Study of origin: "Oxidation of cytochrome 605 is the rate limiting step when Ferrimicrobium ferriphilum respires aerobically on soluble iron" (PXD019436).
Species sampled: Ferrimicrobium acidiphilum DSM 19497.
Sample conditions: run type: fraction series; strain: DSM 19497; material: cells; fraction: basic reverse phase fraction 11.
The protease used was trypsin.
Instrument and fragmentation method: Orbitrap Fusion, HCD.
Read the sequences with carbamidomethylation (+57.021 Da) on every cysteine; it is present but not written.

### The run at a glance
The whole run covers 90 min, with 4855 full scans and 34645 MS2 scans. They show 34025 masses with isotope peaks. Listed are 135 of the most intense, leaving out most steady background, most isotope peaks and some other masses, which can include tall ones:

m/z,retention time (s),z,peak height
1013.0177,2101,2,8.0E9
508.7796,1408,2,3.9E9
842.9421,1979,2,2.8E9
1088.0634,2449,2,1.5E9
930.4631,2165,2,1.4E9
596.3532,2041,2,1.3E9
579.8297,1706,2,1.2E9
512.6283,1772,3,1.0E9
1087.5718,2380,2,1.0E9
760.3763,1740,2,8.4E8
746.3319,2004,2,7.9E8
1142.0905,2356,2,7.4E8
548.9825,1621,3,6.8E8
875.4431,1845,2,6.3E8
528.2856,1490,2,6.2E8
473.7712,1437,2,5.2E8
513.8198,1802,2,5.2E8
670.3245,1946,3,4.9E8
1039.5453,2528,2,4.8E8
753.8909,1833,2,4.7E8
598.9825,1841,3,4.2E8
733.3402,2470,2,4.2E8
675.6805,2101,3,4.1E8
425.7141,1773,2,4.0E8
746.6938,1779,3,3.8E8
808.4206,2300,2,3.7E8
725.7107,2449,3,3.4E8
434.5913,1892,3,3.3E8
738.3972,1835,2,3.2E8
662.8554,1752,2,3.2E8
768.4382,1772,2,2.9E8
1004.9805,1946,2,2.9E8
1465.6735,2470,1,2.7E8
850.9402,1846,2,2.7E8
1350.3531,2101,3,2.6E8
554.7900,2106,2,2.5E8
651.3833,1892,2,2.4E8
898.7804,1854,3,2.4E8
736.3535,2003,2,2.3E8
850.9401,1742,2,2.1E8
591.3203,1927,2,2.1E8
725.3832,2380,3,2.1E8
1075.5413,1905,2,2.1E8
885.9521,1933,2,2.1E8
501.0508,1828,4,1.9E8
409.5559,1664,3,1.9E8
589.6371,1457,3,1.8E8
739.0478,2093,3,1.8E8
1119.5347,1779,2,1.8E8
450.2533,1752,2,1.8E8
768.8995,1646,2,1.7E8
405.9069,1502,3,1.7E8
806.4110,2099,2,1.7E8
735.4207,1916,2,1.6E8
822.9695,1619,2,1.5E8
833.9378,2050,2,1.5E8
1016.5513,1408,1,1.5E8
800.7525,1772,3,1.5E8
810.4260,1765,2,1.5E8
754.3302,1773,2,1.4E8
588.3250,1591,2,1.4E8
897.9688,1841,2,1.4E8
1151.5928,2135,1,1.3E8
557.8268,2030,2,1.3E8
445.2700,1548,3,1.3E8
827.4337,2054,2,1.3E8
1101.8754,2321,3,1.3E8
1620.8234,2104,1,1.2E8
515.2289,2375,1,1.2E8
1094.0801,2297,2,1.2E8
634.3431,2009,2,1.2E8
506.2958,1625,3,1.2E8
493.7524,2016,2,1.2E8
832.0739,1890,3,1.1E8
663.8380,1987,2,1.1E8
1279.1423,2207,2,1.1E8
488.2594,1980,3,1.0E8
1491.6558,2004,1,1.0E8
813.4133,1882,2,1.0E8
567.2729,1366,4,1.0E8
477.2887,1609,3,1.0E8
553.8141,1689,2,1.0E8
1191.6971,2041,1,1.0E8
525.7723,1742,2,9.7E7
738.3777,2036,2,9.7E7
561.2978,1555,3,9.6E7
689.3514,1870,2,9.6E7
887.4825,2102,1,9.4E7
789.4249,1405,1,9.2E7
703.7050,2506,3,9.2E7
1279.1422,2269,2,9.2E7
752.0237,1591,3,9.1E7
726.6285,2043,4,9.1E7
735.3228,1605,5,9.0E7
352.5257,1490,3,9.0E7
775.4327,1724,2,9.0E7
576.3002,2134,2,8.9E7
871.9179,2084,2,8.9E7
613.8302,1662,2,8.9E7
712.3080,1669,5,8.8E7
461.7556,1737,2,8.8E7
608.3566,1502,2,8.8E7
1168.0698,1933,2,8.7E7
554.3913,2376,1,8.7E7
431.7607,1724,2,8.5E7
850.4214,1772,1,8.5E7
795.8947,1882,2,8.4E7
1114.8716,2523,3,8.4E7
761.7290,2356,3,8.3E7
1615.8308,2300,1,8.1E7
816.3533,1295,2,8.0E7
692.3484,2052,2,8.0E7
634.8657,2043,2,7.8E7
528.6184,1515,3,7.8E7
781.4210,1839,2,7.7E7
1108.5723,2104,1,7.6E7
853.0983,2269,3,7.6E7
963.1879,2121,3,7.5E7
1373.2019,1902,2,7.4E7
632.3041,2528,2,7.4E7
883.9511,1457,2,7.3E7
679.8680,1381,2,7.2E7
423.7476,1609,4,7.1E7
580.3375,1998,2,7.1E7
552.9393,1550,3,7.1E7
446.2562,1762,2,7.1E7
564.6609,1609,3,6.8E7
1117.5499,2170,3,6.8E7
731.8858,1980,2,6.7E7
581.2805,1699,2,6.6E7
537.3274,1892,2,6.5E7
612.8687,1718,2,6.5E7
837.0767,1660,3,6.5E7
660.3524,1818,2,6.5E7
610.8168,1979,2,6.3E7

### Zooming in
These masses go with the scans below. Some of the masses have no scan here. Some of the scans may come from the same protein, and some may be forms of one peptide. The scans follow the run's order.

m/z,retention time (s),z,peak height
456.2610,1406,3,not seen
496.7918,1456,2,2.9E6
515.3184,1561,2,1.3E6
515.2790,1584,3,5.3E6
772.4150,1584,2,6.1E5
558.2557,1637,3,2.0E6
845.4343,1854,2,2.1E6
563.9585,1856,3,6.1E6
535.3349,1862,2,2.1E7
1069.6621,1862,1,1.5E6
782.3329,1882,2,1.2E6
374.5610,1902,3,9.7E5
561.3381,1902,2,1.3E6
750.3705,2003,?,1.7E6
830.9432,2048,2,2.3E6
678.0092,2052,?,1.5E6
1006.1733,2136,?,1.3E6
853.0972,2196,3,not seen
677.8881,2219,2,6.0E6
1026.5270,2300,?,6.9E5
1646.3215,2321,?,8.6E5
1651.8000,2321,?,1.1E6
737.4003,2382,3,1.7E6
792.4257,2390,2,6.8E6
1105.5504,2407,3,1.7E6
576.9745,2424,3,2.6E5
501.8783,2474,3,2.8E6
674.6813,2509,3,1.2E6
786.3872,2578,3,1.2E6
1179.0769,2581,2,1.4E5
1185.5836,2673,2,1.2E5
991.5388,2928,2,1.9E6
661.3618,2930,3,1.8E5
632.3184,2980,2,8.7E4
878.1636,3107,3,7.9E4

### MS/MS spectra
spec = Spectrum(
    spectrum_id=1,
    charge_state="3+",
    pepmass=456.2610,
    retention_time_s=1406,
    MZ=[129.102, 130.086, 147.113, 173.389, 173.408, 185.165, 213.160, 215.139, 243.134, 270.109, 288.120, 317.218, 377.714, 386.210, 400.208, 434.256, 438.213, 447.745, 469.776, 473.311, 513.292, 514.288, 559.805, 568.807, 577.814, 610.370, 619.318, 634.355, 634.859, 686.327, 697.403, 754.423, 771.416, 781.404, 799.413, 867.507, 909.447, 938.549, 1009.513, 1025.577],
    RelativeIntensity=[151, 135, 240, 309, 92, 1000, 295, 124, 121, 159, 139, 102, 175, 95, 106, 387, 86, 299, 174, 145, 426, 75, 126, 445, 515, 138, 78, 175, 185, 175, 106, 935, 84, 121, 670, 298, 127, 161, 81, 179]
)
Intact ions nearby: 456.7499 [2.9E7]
What each peak is:
147.11	y1
317.22	y3
473.31	y5
610.37	y6
697.40	y7
754.42	y8
377.71	y8^2+
867.51	y9
434.26	y9^2+
938.55	y10
469.78	y10^2+
1025.58	y11
513.29	y11^2+
577.81	y12^2+
634.36	y13^2+
213.16	b2
447.75	b9^2+
129.10	y1-H2O
130.09	y1-NH3
568.81	y12-H2O^2+
185.17	a2
215.14	internal LE-CO
243.13	internal LE
270.11	internal ESA-H2O
288.12	internal ESA
634.86	y13^2+ iso1
Match: VLESALGSHGVAVK - 99%
Source protein: DNA translocase SpoIIIE (spoIIIE, A0A0D8FYH9)

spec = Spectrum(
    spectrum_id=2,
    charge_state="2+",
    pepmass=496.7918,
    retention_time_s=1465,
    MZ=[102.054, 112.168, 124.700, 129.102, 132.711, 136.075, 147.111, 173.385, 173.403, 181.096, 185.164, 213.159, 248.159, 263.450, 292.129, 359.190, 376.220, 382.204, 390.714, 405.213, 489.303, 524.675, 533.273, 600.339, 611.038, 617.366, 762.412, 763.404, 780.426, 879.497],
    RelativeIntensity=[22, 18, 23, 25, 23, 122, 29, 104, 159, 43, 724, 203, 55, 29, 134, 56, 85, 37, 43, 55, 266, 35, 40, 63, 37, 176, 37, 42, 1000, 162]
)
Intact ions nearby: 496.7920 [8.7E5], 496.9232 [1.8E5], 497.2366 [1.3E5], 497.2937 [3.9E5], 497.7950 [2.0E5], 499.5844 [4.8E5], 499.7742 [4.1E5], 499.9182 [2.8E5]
What each peak is:
147.11	y1
248.16	y2
489.30	y4
780.43	y6
390.71	y6^2+
879.50	y7
213.16	b2
376.22	b3
617.37	b5
129.10	y1-H2O
359.19	y3-NH3
762.41	y6-H2O
763.40	y6-NH3
382.20	y6-NH3^2+
600.34	b5-NH3
185.16	a2
292.13	internal YQ
405.21	internal YQL
533.27	internal YQLQ
136.08	immonium Y
Match: LVYQLQTK - 99%
Source protein: Proline--tRNA ligase (proS, A0A0D8FWE4)

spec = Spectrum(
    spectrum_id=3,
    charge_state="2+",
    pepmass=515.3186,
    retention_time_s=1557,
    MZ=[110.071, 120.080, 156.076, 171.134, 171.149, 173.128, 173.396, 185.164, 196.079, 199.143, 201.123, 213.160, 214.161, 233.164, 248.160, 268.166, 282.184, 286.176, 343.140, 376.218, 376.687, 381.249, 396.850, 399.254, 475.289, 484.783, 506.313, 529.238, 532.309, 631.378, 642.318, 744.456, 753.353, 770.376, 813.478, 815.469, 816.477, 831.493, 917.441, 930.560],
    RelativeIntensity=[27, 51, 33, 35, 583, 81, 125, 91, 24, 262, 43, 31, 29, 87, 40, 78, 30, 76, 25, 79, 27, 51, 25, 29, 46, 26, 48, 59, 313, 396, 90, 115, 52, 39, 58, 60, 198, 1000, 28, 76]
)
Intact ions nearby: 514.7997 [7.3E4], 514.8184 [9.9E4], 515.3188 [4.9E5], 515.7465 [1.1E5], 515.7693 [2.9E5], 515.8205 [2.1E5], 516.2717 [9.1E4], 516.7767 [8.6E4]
What each peak is:
248.16	y2
376.22	y4
475.29	y5
532.31	y6
631.38	y7
744.46	y8
831.49	y9
930.56	y10
199.14	b2
286.18	b3
813.48	y9-H2O
268.17	b3-H2O
381.25	b4-H2O
171.15	a2
506.31	precursor-H2O^2+
173.13	internal SI-CO
185.16	internal IV-CO
201.12	internal SI
213.16	internal IV
Match: VVSIVGVGATK - 99%
Source protein: Proline--tRNA ligase (proS, A0A0D8FWE4)

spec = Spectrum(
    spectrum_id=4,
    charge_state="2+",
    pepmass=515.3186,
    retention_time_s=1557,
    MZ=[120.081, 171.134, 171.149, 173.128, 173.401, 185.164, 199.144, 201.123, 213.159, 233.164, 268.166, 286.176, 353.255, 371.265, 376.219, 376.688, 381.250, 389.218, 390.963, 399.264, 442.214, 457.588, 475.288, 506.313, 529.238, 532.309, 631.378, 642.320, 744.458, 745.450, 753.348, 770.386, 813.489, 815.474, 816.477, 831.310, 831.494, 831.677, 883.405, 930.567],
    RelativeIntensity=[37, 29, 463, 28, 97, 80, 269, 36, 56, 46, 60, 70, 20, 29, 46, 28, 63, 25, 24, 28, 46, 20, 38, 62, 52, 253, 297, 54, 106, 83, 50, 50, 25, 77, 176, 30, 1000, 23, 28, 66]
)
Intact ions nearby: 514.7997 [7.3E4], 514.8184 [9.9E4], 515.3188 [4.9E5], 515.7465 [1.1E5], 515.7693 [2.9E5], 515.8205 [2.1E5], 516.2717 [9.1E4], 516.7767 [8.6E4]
Same precursor as scan 3 and at about the same time. Shared peaks include scan 3's b3, y4, y5, y6, y7, y8, y9 and y10.
What each peak is:
376.22	y4
475.29	y5
532.31	y6
631.38	y7
744.46	y8
831.49	y9
930.57	y10
199.14	b2
286.18	b3
399.26	b4
813.49	y9-H2O
268.17	b3-H2O
381.25	b4-H2O
171.15	a2
371.27	a4
506.31	precursor-H2O^2+
173.13	internal SI-CO
185.16	internal IV-CO
201.12	internal SI
213.16	internal IV
Match: VVSIVGVGATK - 99%
Source protein: Proline--tRNA ligase (proS, A0A0D8FWE4)

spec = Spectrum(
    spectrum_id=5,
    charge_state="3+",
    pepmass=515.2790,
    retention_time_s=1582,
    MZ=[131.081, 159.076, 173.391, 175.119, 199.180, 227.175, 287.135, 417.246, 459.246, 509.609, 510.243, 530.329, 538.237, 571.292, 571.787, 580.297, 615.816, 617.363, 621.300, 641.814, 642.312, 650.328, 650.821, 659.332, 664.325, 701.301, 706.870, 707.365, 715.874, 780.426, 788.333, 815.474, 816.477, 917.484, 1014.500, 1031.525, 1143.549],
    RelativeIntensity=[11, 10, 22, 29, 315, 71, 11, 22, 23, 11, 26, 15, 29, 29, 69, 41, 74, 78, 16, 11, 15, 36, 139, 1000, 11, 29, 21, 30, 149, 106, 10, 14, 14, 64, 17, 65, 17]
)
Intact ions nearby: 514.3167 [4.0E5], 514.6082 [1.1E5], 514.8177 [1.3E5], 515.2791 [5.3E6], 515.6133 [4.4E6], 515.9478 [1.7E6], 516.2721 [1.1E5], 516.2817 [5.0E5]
What each peak is:
175.12	y1
417.25	y3
530.33	y4
617.36	y5
780.43	y6
917.48	y7
459.25	y7^2+
1031.53	y8
580.30	y9^2+
615.82	y10^2+
659.33	y11^2+
715.87	y12^2+
227.18	b2
1014.50	b9
287.14	y2-NH3
571.29	y9-H2O^2+
571.79	y9-NH3^2+
650.33	y11-H2O^2+
650.82	y11-NH3^2+
706.87	y12-H2O^2+
707.37	y12-NH3^2+
199.18	a2
509.61	precursor-NH3^3+
131.08	internal SA-CO
159.08	internal SA
Match: LISAQNHYSILER - 99%
Source protein: L-glyceraldehyde 3-phosphate reductase (gpr2, A0A0D8FTV8)

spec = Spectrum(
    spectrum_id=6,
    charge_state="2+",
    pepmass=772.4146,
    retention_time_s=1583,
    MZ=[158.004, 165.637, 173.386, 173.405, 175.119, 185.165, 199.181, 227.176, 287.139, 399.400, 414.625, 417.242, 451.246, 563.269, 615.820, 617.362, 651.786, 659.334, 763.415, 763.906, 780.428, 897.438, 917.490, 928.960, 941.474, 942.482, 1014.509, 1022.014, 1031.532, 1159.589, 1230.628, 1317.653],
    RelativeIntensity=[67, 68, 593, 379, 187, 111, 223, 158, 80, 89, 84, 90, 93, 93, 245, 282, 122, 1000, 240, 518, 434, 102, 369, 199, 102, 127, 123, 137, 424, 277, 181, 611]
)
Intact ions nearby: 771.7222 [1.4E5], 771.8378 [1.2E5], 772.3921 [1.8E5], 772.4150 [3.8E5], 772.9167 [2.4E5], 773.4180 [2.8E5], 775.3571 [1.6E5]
Same neutral mass as scan 5, at another charge and at about the same time. The peaks in common include that scan's y1, y3, y5, y6, y7, y8, y10^2+ and y11^2+.
What each peak is:
175.12	y1
417.24	y3
617.36	y5
780.43	y6
917.49	y7
1031.53	y8
1159.59	y9
1230.63	y10
615.82	y10^2+
1317.65	y11
659.33	y11^2+
227.18	b2
1014.51	b9
287.14	y2-NH3
199.18	a2
763.42	precursor-H2O^2+
763.91	precursor-NH3^2+
Match: LISAQNHYSILER - 99%
Source protein: L-glyceraldehyde 3-phosphate reductase (gpr2, A0A0D8FTV8)

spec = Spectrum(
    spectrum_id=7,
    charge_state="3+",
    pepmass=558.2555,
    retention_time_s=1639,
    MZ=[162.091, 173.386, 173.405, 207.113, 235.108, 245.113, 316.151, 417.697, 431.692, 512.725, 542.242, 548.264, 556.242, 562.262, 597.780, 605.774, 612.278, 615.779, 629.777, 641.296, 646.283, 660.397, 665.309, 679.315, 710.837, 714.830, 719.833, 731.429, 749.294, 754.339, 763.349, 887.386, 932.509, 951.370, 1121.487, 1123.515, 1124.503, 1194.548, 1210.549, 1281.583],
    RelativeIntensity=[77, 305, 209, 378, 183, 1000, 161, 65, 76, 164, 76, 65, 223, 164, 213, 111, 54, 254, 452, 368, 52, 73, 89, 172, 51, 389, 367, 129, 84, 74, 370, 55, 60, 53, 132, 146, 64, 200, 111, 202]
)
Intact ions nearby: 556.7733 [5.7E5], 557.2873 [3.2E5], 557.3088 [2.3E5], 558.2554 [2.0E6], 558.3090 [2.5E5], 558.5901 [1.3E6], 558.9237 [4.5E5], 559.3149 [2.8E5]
What each peak is:
245.11	y2
316.15	y3
612.28	y11^2+
719.83	y14^2+
235.11	b2
951.37	b9
1121.49	b11
629.78	b12^2+
679.32	b13^2+
714.83	b14^2+
763.35	b15^2+
710.84	y14-H2O^2+
754.34	b15-H2O^2+
207.11	a2
Match: FSGGTHGFCIGHVAPE - 99%
Source protein: Dihydroxy-acid dehydratase (ilvD, A0A0D8FWM1)

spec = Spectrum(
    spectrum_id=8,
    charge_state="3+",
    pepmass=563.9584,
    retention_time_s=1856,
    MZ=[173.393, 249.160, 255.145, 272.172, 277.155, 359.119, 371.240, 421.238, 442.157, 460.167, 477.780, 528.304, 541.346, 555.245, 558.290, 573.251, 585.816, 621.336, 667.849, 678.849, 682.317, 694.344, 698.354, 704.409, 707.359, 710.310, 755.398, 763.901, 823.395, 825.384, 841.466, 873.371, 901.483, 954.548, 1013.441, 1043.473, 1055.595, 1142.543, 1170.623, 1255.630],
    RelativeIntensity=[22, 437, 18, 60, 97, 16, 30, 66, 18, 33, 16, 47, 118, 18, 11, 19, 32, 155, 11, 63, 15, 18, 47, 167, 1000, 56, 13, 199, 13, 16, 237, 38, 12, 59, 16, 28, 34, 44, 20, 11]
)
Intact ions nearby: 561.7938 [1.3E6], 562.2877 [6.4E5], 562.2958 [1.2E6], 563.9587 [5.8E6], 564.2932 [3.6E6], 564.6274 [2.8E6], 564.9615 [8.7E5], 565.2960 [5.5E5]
What each peak is:
272.17	y2
371.24	y3
541.35	y5
704.41	y6
841.47	y7
421.24	y7^2+
954.55	y8
477.78	y8^2+
1055.60	y9
528.30	y9^2+
1170.62	y10
585.82	y10^2+
621.34	y11^2+
678.85	y12^2+
707.36	y13^2+
763.90	y14^2+
277.16	b2
255.15	y2-NH3
698.35	y13-H2O^2+
249.16	a2
359.12	internal GDAD
Match: YLGDADTIHYGLVPR - 99%
Source protein: Magnesium-chelatase 38 kDa subunit (bchI1, A0A0D8FSZ9)

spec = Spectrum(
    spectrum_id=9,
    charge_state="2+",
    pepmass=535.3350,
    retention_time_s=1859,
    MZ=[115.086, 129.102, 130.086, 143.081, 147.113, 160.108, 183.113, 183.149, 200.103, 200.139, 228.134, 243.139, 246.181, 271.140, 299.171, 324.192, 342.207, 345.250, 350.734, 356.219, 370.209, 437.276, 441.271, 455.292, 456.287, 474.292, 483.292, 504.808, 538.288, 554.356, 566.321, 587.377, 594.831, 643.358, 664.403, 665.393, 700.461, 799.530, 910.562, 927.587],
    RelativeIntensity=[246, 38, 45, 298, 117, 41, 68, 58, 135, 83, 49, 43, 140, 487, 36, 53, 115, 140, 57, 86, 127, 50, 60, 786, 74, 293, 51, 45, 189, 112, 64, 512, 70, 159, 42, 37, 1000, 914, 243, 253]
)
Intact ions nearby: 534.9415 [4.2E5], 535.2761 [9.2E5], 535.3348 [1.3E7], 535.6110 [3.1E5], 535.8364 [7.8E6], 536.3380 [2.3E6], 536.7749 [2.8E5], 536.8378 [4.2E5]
What each peak is:
147.11	y1
246.18	y2
345.25	y3
474.29	y4
587.38	y5
700.46	y6
350.73	y6^2+
799.53	y7
927.59	y8
143.08	b2
271.14	b3
370.21	b4
483.29	b5
129.10	y1-H2O
130.09	y1-NH3
910.56	y8-NH3
455.29	y8-H2O^2+
115.09	a2
200.10	internal AQ
200.14	internal QV-CO
228.13	internal QV
299.17	internal AQV
356.22	internal LLE
441.27	internal LEVV
Match: AAQVLLEVVK - 99%
Source protein: Formiminotransferase-cyclodeaminase (FEAC_16140, A0A0D8FTS9)

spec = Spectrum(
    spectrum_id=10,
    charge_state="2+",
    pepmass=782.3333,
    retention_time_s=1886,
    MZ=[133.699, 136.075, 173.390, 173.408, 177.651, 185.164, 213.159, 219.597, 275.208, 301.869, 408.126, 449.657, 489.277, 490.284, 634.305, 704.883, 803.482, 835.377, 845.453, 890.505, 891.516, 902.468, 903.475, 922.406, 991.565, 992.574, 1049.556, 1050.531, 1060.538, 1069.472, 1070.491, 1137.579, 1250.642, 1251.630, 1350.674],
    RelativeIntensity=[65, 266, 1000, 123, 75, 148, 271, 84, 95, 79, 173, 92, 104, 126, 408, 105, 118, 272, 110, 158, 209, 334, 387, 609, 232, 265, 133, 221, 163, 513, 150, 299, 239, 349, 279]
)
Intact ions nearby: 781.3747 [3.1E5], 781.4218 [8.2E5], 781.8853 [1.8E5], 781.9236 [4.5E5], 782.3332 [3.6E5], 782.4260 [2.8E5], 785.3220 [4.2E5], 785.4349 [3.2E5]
What each peak is:
634.31	y6
835.38	y8
922.41	y9
1069.47	y10
Match: MDTFFSSNPGMSSR - 90%
Source protein: Stage V sporulation protein K (spoVK, A0A0D8FWP3)

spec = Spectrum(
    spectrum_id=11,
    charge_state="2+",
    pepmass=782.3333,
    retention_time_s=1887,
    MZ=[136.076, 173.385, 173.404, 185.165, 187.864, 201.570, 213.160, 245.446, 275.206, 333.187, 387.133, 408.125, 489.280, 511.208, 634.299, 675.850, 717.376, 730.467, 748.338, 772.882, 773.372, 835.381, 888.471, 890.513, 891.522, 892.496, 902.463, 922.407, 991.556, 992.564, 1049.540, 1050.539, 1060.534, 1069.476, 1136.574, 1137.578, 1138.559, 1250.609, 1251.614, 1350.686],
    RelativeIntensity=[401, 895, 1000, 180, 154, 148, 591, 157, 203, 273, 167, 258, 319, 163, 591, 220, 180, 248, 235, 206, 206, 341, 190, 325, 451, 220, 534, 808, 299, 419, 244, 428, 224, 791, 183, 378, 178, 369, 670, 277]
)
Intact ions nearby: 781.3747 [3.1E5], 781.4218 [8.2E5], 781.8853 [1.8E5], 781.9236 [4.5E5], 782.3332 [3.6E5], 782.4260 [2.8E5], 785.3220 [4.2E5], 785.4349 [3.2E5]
The same precursor as scan 10 and at about the same time. The peaks in common include that scan's y6, y8, y9 and y10.
What each peak is:
634.30	y6
748.34	y7
835.38	y8
922.41	y9
1069.48	y10
Match: MDTFFSSNPGMSSR - 90%
Source protein: Stage V sporulation protein K (spoVK, A0A0D8FWP3)
Likely also present: LVVNSFGQEVGVASR (2+), giving b2 213.16, y3 333.19, y5 489.28, y10 1049.54, y11 1136.57, y12 1250.61

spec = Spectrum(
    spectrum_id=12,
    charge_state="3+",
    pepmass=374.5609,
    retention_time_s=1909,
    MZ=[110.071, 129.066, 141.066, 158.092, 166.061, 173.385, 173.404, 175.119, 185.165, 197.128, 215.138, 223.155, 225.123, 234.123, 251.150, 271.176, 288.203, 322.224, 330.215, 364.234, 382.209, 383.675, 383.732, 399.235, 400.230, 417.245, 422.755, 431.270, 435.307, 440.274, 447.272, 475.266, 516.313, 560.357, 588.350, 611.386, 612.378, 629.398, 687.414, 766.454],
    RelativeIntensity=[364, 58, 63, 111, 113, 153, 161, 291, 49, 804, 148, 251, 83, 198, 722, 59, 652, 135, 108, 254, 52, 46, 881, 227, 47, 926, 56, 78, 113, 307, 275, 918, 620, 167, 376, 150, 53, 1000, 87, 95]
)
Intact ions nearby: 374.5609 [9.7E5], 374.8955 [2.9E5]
What each peak is:
175.12	y1
288.20	y2
417.25	y3
516.31	y4
629.40	y5
766.45	y6
383.73	y6^2+
440.27	y7^2+
158.09	y1-NH3
271.18	y2-NH3
399.24	y3-H2O
611.39	y5-H2O
431.27	y7-H2O^2+
225.12	b2-H2O
475.27	b4-H2O
588.35	b5-H2O
687.41	b6-H2O
215.14	a2
223.16	internal LH-CO
251.15	internal LH
364.23	internal LLH
110.07	immonium H
Match: ELLHLVELR - 99%
Source protein: Thymidylate synthase ThyX (thyX, A0A0D8FYU4)

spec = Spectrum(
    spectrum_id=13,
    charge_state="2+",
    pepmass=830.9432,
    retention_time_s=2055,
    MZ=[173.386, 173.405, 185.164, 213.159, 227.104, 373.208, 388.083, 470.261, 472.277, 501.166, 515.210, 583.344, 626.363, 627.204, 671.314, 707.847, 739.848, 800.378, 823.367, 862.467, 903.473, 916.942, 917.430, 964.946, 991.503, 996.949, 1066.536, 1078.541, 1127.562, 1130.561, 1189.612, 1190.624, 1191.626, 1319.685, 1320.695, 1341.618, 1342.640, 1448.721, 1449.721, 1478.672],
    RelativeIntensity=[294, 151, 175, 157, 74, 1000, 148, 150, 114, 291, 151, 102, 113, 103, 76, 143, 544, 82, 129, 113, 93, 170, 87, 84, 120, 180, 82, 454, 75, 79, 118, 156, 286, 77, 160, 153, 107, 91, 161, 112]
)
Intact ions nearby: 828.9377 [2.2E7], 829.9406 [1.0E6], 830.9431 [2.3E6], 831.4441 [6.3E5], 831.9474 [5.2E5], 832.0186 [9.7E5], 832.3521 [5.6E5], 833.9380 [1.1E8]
What each peak is:
373.21	y3
472.28	y4
862.47	y7
991.50	y8
1078.54	y9
1191.63	y10
1319.69	y11
1448.72	y12
213.16	b2
470.26	b4
583.34	b5
1189.61	b10
185.16	a2
227.10	internal PE
1190.62	b10 iso1
Match: VLQ[+0.9840]QLSEYNLVPEK - 95%
Source protein: Translation initiation factor IF-2 (infB, A0A0D8FYI4)

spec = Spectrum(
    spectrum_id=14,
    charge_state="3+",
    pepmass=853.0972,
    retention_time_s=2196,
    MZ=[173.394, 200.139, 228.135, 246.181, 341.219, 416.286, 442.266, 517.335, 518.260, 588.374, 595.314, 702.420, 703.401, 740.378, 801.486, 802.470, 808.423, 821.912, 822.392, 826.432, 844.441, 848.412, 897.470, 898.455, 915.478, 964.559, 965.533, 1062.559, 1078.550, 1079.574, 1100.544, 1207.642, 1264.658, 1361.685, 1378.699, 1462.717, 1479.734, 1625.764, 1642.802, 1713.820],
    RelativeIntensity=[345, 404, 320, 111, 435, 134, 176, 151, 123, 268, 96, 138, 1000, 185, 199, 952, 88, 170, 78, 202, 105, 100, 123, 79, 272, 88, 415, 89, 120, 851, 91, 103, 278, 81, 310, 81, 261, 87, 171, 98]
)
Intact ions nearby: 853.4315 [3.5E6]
What each peak is:
246.18	y2
416.29	y4
517.34	y5
588.37	y6
703.40	y7
802.47	y8
965.53	y9
1079.57	y10
1207.64	y11
1264.66	y12
1378.70	y13
1479.73	y14
740.38	y14^2+
1642.80	y15
821.91	y15^2+
228.14	b2
341.22	b3
442.27	b4
844.44	b8
915.48	b9
1078.55	b10
1062.56	y10-NH3
595.31	y11-H2O^2+
1361.69	y13-NH3
1462.72	y14-NH3
1625.76	y15-NH3
848.41	y16-H2O^2+
826.43	b8-H2O
897.47	b9-H2O
898.46	b9-NH3
200.14	a2
Match: NLLTSESVAYTNGQNYVN[+0.9840]ATGLVK - 95%
Source protein: Type II secretion system protein G (epsG, A0A0D8FU61)

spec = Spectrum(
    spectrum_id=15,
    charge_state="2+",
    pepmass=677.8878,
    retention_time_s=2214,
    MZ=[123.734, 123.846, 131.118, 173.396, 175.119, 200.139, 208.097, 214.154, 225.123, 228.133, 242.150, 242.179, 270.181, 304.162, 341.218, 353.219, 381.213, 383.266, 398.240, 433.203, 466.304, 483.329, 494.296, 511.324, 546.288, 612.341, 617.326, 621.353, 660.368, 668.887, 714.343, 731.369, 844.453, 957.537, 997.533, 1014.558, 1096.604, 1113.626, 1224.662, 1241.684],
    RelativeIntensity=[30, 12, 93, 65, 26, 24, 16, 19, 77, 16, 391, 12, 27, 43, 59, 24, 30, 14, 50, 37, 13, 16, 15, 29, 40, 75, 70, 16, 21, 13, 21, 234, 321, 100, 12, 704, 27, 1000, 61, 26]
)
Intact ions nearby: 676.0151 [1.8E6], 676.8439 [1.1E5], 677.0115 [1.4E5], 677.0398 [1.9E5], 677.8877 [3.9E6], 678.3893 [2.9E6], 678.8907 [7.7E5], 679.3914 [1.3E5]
What each peak is:
175.12	y1
304.16	y2
433.20	y3
546.29	y4
617.33	y5
731.37	y6
844.45	y7
957.54	y8
1014.56	y9
1113.63	y10
1241.68	y11
242.15	b2
341.22	b3
398.24	b4
511.32	b5
714.34	y6-NH3
997.53	y9-NH3
1096.60	y10-NH3
1224.66	y11-NH3
612.34	y11-H2O^2+
225.12	b2-NH3
381.21	b4-NH3
494.30	b5-NH3
214.15	a2
483.33	a5
668.89	precursor-H2O^2+
200.14	internal QV-CO
228.13	internal QV
270.18	internal VGL
383.27	internal VGLL
Match: IQVGLLNALEER - 99%
Source protein: Magnesium-chelatase 38 kDa subunit (bchI1, A0A0D8FSZ9)

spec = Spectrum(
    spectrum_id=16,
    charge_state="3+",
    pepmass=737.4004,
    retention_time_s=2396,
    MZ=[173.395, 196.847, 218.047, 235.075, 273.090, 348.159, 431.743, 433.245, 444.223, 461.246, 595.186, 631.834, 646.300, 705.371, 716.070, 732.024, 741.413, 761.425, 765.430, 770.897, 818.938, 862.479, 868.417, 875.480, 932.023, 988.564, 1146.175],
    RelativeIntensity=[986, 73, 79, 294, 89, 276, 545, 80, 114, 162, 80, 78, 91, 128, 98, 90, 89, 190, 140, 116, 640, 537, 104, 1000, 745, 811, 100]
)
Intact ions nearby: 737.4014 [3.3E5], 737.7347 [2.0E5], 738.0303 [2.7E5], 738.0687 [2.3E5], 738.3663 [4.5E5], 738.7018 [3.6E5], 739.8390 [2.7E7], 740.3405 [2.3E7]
What each peak is:
444.22	y4
761.43	y14^2+
818.94	y15^2+
875.48	y16^2+
932.02	y17^2+
988.56	y18^2+
235.08	b2
348.16	b3
461.25	b4
433.25	a4
716.07	precursor-CH4SO^3+
Match: SM[+15.9949]LLIDEADRPVLALLPGDR - 90%
Source protein: Proline--tRNA ligase (proS, A0A0D8FWE4)

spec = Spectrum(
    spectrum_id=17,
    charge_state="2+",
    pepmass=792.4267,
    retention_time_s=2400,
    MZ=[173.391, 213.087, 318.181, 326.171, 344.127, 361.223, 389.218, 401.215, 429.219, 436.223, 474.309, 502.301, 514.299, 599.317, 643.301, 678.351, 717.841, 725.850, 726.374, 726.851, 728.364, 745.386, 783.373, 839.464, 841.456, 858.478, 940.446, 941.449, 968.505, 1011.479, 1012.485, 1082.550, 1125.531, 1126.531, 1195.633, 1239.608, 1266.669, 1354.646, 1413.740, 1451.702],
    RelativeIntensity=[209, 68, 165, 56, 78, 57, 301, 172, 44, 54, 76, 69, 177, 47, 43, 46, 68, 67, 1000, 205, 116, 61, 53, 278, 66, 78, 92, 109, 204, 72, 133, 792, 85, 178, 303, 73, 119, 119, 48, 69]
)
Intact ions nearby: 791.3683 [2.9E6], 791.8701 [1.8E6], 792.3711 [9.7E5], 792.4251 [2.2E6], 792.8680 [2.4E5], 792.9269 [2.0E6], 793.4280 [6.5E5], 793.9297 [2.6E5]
What each peak is:
401.22	y3
514.30	y4
726.37	y6
839.46	y7
968.51	y8
1082.55	y9
1195.63	y10
1266.67	y11
1413.74	y12
318.18	b3
389.22	b4
502.30	b5
745.39	b7
858.48	b8
599.32	b6-NH3
728.36	b7-NH3
361.22	a4
474.31	a5
213.09	internal PD
326.17	internal LPD
Match: GIFAINELPDLPER - 99%
Source protein: Magnesium-chelatase 38 kDa subunit (bchI1, A0A0D8FSZ9)
Likely also present: MPDLNAFDLESAMK (2+), giving b3 344.13, y4 436.22, y6 678.35, y8 940.45, y9 1011.48, y10 1125.53

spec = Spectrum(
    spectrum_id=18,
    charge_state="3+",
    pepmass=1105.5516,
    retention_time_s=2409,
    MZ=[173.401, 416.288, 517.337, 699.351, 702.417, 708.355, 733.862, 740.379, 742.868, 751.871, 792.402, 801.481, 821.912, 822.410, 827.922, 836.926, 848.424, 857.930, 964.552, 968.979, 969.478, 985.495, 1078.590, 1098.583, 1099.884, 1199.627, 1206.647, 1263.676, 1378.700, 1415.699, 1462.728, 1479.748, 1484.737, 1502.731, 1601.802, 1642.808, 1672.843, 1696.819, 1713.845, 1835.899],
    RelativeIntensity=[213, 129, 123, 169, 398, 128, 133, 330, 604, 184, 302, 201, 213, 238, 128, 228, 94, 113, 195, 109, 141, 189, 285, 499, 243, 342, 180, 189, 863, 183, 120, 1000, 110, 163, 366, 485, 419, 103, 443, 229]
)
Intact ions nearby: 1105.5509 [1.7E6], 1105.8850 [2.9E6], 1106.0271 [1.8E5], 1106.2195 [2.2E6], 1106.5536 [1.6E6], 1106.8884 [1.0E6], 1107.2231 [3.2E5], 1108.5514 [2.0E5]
Relative to scan 14, the neutral mass is about 757.36 Da heavier. Shared peaks include that scan's y4, y5, y13, y14, y14^2+, y15 and y15^2+. Moved by the same mass: scan 14's b2 to 985.50 (b9 here), b3 to 1098.58 (b10 here), b4 to 1199.63 (b11 here), b8 to 1601.80 (b15 here), b9 to 1672.84 (b16 here).
What each peak is:
416.29	y4
517.34	y5
702.42	y7
801.48	y8
964.55	y9
1078.59	y10
1206.65	y11
1263.68	y12
1378.70	y13
1479.75	y14
740.38	y14^2+
1642.81	y15
821.91	y15^2+
1713.85	y16
985.50	b9
1098.58	b10
1199.63	b11
1415.70	b13
708.36	b13^2+
1502.73	b14
751.87	b14^2+
1601.80	b15
1672.84	b16
836.93	b16^2+
1835.90	b17
968.98	b18^2+
1462.73	y14-NH3
1696.82	y16-NH3
848.42	y16-H2O^2+
699.35	b13-H2O^2+
1484.74	b14-H2O
742.87	b14-H2O^2+
792.40	b15-H2O^2+
827.92	b16-H2O^2+
1099.88	precursor-NH3^3+
822.41	y15^2+ iso1
969.48	b18^2+ iso1
Match: AAETDLRN[+0.9840]LLTSESVAYTN[+0.9840]GQNYVNATGLVK - 85% or another sequence or form - 15%
Source protein: Type II secretion system protein G (epsG, A0A0D8FU61)

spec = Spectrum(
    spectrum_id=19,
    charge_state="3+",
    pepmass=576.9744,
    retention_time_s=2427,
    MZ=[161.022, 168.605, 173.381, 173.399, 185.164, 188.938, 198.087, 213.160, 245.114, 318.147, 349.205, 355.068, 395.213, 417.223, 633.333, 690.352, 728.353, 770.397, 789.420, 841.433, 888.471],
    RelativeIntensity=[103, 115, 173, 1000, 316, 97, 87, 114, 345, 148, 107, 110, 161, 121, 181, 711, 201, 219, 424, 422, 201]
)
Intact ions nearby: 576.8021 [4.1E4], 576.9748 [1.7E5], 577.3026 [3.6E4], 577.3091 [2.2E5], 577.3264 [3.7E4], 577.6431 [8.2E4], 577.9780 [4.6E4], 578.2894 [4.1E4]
What each peak is:
245.11	y2
633.33	y5
690.35	y6
789.42	y7
395.21	y7^2+
213.16	b2
770.40	b7
841.43	b8
185.16	a2
318.15	internal GM[+15.9949]L
Match: VIEDIEAAVVGM[+15.9949]LKPE - 90%
Source protein: Translation initiation factor IF-2 (infB, A0A0D8FYI4)

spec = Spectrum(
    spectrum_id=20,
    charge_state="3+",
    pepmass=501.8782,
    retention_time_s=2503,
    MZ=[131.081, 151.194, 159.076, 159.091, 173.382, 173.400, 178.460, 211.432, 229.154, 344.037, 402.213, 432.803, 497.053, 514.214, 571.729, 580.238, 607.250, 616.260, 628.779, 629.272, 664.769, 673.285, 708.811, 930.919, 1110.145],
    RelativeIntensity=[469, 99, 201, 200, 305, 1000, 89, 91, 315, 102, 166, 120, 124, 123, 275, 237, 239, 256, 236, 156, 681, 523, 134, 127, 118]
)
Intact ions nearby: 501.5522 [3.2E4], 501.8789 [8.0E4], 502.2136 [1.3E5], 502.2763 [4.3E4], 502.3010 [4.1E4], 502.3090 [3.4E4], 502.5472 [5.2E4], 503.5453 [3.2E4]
What each peak is: no ion series assigned
Match: no reliable match

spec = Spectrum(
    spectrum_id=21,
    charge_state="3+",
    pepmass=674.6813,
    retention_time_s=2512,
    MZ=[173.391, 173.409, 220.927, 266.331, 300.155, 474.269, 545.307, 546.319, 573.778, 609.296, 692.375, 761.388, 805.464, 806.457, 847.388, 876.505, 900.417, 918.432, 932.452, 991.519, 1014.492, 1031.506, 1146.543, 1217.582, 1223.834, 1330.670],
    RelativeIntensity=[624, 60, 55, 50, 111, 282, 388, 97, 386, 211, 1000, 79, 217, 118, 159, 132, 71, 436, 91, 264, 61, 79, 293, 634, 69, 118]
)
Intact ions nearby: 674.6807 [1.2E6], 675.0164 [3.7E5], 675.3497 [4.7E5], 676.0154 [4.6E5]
What each peak is:
474.27	y4
545.31	y5
692.38	y6
805.46	y7
876.51	y8
991.52	y9
847.39	b7
918.43	b8
1146.54	b10
573.78	b10^2+
1217.58	b11
609.30	b11^2+
1330.67	b12
900.42	b8-H2O
1014.49	b9-NH3
300.16	internal ALD
Match: VFDREEAALDAIFAGQ[+0.9840]IR - 85% or another sequence or form - 15%
Source protein: Dihydroxy-acid dehydratase (ilvD, A0A0D8FWM1)

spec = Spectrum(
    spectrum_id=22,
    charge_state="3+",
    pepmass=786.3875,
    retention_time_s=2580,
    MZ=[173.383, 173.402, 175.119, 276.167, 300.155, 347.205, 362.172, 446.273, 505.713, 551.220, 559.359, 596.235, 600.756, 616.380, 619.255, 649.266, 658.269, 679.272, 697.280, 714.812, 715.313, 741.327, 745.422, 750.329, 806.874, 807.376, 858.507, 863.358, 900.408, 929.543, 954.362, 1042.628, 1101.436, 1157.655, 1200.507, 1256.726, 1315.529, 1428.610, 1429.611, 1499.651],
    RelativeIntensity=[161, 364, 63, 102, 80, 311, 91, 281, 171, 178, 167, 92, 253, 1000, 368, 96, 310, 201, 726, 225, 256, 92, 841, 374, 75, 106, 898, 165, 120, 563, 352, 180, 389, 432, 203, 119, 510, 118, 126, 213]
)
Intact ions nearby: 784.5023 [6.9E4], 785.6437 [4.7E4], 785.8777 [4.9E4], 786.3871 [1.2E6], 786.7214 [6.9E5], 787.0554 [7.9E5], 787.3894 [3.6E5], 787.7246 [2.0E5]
What each peak is:
175.12	y1
276.17	y2
347.21	y3
446.27	y4
559.36	y5
616.38	y6
745.42	y7
858.51	y8
929.54	y9
1042.63	y10
1157.66	y11
1256.73	y12
596.24	b5
697.28	b6
954.36	b8
1101.44	b9
551.22	b9^2+
1200.51	b10
600.76	b10^2+
1315.53	b11
658.27	b11^2+
1428.61	b12
714.81	b12^2+
1499.65	b13
750.33	b13^2+
806.87	b14^2+
679.27	b6-H2O
649.27	b11-H2O^2+
741.33	b13-H2O^2+
300.16	internal DLA
362.17	internal FVD
619.26	internal PCFVD
715.31	b12^2+ iso1
807.38	b14^2+ iso1
1429.61	b12 iso1
Match: HAEEETPCFVDLALEGLVATR - 99%
Source protein: Magnesium-chelatase 38 kDa subunit (bchI1, A0A0D8FSZ9)

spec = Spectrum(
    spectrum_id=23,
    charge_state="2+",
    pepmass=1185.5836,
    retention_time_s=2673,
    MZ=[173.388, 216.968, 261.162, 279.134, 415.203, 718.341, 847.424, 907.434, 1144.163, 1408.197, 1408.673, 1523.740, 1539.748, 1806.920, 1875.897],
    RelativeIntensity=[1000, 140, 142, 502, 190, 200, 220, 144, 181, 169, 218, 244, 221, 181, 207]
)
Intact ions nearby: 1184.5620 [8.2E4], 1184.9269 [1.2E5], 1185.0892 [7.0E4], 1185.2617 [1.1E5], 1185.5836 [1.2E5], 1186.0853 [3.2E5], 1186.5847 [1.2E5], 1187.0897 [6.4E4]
What each peak is:
279.13	y2
847.42	y8
1539.75	y15
718.34	b6
1523.74	b14
1806.92	b17
1875.90	b18-H2O
261.16	internal FL
Match: DNVEFLLGQLGAHEPSVSPTPY - 60% or another sequence or form - 40%
Source protein: Thymidylate synthase ThyX (thyX, A0A0D8FYU4), if the peptide is right

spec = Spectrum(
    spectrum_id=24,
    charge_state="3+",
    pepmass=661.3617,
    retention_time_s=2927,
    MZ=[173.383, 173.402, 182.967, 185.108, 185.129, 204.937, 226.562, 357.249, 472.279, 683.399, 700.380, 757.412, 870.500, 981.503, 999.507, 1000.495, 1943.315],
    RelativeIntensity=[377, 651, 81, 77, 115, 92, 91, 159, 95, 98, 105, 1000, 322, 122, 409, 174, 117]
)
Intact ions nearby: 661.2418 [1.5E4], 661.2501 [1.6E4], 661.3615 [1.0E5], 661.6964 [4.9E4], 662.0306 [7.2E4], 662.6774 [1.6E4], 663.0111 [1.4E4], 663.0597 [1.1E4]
What each peak is:
357.25	y3
472.28	y4
700.38	y6
757.41	y7
870.50	y8
185.13	b2
999.51	b10
981.50	b10-H2O
Match: LATPDTTIADLIGEVDPIK - 90%
Source protein: Magnesium-chelatase 38 kDa subunit (bchI1, A0A0D8FSZ9)

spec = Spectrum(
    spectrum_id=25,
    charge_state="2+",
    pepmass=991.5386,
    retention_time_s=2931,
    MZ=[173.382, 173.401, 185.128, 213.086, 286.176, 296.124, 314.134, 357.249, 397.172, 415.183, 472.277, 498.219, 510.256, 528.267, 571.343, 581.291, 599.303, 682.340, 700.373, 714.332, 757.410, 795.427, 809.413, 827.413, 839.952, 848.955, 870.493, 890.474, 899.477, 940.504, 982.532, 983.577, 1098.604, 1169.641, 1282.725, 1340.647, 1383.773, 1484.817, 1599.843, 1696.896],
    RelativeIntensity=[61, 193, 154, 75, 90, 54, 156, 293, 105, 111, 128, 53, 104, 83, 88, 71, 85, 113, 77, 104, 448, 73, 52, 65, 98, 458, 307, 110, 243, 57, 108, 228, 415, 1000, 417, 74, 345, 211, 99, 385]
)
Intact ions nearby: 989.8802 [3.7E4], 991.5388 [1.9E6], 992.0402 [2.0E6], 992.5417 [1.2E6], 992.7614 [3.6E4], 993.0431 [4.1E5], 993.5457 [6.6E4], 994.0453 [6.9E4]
The same neutral mass as scan 24, at another charge and at about the same time. The peaks in common include scan 24's b2, y3, y4, y7 and y8.
What each peak is:
357.25	y3
472.28	y4
571.34	y5
757.41	y7
870.49	y8
983.58	y9
1098.60	y10
1169.64	y11
1282.73	y12
1383.77	y13
1484.82	y14
1599.84	y15
1696.90	y16
848.96	y16^2+
899.48	y17^2+
185.13	b2
286.18	b3
599.30	b6
839.95	y16-H2O^2+
890.47	y17-H2O^2+
581.29	b6-H2O
682.34	b7-H2O
795.43	b8-H2O
982.53	precursor-H2O^2+
213.09	internal PD
296.12	internal TPD-H2O
314.13	internal TPD
415.18	internal TPDT
528.27	internal PDTTI
Match: LATPDTTIADLIGEVDPIK - 99%
Source protein: Magnesium-chelatase 38 kDa subunit (bchI1, A0A0D8FSZ9)

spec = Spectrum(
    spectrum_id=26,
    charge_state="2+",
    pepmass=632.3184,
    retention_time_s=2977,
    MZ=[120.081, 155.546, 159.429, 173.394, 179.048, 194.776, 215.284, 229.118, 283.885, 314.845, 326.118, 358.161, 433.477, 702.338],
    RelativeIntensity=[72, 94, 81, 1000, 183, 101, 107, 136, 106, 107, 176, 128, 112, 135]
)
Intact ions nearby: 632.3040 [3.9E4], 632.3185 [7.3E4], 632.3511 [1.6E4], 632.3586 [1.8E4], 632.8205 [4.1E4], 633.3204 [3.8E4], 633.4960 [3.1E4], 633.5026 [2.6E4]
What each peak is:
179.05	y1
326.12	y2
229.12	b2
358.16	b3
120.08	immonium F
Match: DLELIGSPIFC - 90%
Source protein: Proline--tRNA ligase (proS, A0A0D8FWE4)

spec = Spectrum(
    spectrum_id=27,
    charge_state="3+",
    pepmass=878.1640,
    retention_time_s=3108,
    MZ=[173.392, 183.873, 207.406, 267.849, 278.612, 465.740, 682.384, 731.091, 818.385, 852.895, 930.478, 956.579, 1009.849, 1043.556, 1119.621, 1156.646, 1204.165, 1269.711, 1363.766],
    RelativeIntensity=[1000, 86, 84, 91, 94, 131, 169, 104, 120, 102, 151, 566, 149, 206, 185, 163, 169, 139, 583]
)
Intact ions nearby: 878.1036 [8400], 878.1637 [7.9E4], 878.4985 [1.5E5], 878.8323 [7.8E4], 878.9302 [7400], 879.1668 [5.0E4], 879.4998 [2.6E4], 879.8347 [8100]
What each peak is:
956.58	y10
1363.77	y13
682.38	y13^2+
1043.56	b11
1156.65	b12
1269.71	b13
Match: LIPAASNYGVGILPFYPLASGLLTGK - 60% or another sequence or form - 40%
Source protein: L-glyceraldehyde 3-phosphate reductase (gpr2, A0A0D8FTV8), if the peptide is right

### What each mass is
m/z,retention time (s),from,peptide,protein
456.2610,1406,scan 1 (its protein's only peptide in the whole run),VLESALGSHGVAVK,spoIIIE (rests on one peptide)
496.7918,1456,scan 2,LVYQLQTK,proS
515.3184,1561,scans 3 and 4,VVSIVGVGATK,proS
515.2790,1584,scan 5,LISAQNHYSILER,gpr2
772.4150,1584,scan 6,LISAQNHYSILER,gpr2
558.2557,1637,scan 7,FSGGTHGFCIGHVAPE,ilvD
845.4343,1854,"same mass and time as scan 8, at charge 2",YLGDADTIHYGLVPR,bchI1
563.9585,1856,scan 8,YLGDADTIHYGLVPR,bchI1
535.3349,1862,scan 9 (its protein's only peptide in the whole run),AAQVLLEVVK,Formiminotransferase-cyclodeaminase (A0A0D8FTS9) (rests on one peptide)
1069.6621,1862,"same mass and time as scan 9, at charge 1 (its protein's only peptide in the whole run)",AAQVLLEVVK,Formiminotransferase-cyclodeaminase (A0A0D8FTS9) (rests on one peptide)
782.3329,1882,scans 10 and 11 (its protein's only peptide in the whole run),MDTFFSSNPGMSSR,spoVK (rests on one peptide)
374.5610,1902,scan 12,ELLHLVELR,thyX
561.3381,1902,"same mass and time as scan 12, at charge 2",ELLHLVELR,thyX
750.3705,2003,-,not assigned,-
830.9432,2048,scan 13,VLQ[+0.9840]QLSEYNLVPEK,infB
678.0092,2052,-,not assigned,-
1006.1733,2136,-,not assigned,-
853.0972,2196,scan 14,NLLTSESVAYTNGQNYVN[+0.9840]ATGLVK,epsG
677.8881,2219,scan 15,IQVGLLNALEER,bchI1
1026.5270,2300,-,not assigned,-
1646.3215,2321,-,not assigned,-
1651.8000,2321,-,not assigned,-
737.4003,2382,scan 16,SM[+15.9949]LLIDEADRPVLALLPGDR,proS
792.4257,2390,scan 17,GIFAINELPDLPER,bchI1
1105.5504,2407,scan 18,AAETDLRN[+0.9840]LLTSESVAYTN[+0.9840]GQNYVNATGLVK,epsG
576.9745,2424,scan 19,VIEDIEAAVVGM[+15.9949]LKPE,infB
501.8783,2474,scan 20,not assigned,-
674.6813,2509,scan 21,VFDREEAALDAIFAGQ[+0.9840]IR,ilvD
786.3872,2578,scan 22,HAEEETPCFVDLALEGLVATR,bchI1
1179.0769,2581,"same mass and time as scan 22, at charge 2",HAEEETPCFVDLALEGLVATR,bchI1
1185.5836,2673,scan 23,DNVEFLLGQLGAHEPSVSPTPY (uncertain),"thyX, if the peptide is right"
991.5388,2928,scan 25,LATPDTTIADLIGEVDPIK,bchI1
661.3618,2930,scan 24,LATPDTTIADLIGEVDPIK,bchI1
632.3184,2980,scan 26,DLELIGSPIFC,proS
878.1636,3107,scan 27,LIPAASNYGVGILPFYPLASGLLTGK (uncertain),"gpr2, if the peptide is right"

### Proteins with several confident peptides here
- Scans 2, 3, 4, 16 and 26: 4 peptides of Proline--tRNA ligase (proS, A0A0D8FWE4). These scans cover residues 130-137, 284-303, 469-479 and 516-526 of its 572 residues.
- Scans 7 and 21: 2 peptides of Dihydroxy-acid dehydratase (ilvD, A0A0D8FWM1). These scans cover residues 413-430 and 475-490 of its 561 residues.
- Scans 8, 15, 17, 22, 24 and 25: 5 peptides of Magnesium-chelatase 38 kDa subunit (bchI1, A0A0D8FSZ9). These scans cover residues 134-152, 158-172, 176-201 and 423-443 of its 461 residues.
- Scans 13 and 19: 2 peptides of Translation initiation factor IF-2 (infB, A0A0D8FYI4). These scans cover residues 537-550 and 805-820 of its 919 residues.
- Scans 14 and 18: 2 peptides of Type II secretion system protein G (epsG, A0A0D8FU61). These scans cover residues 50-80 of its 178 residues.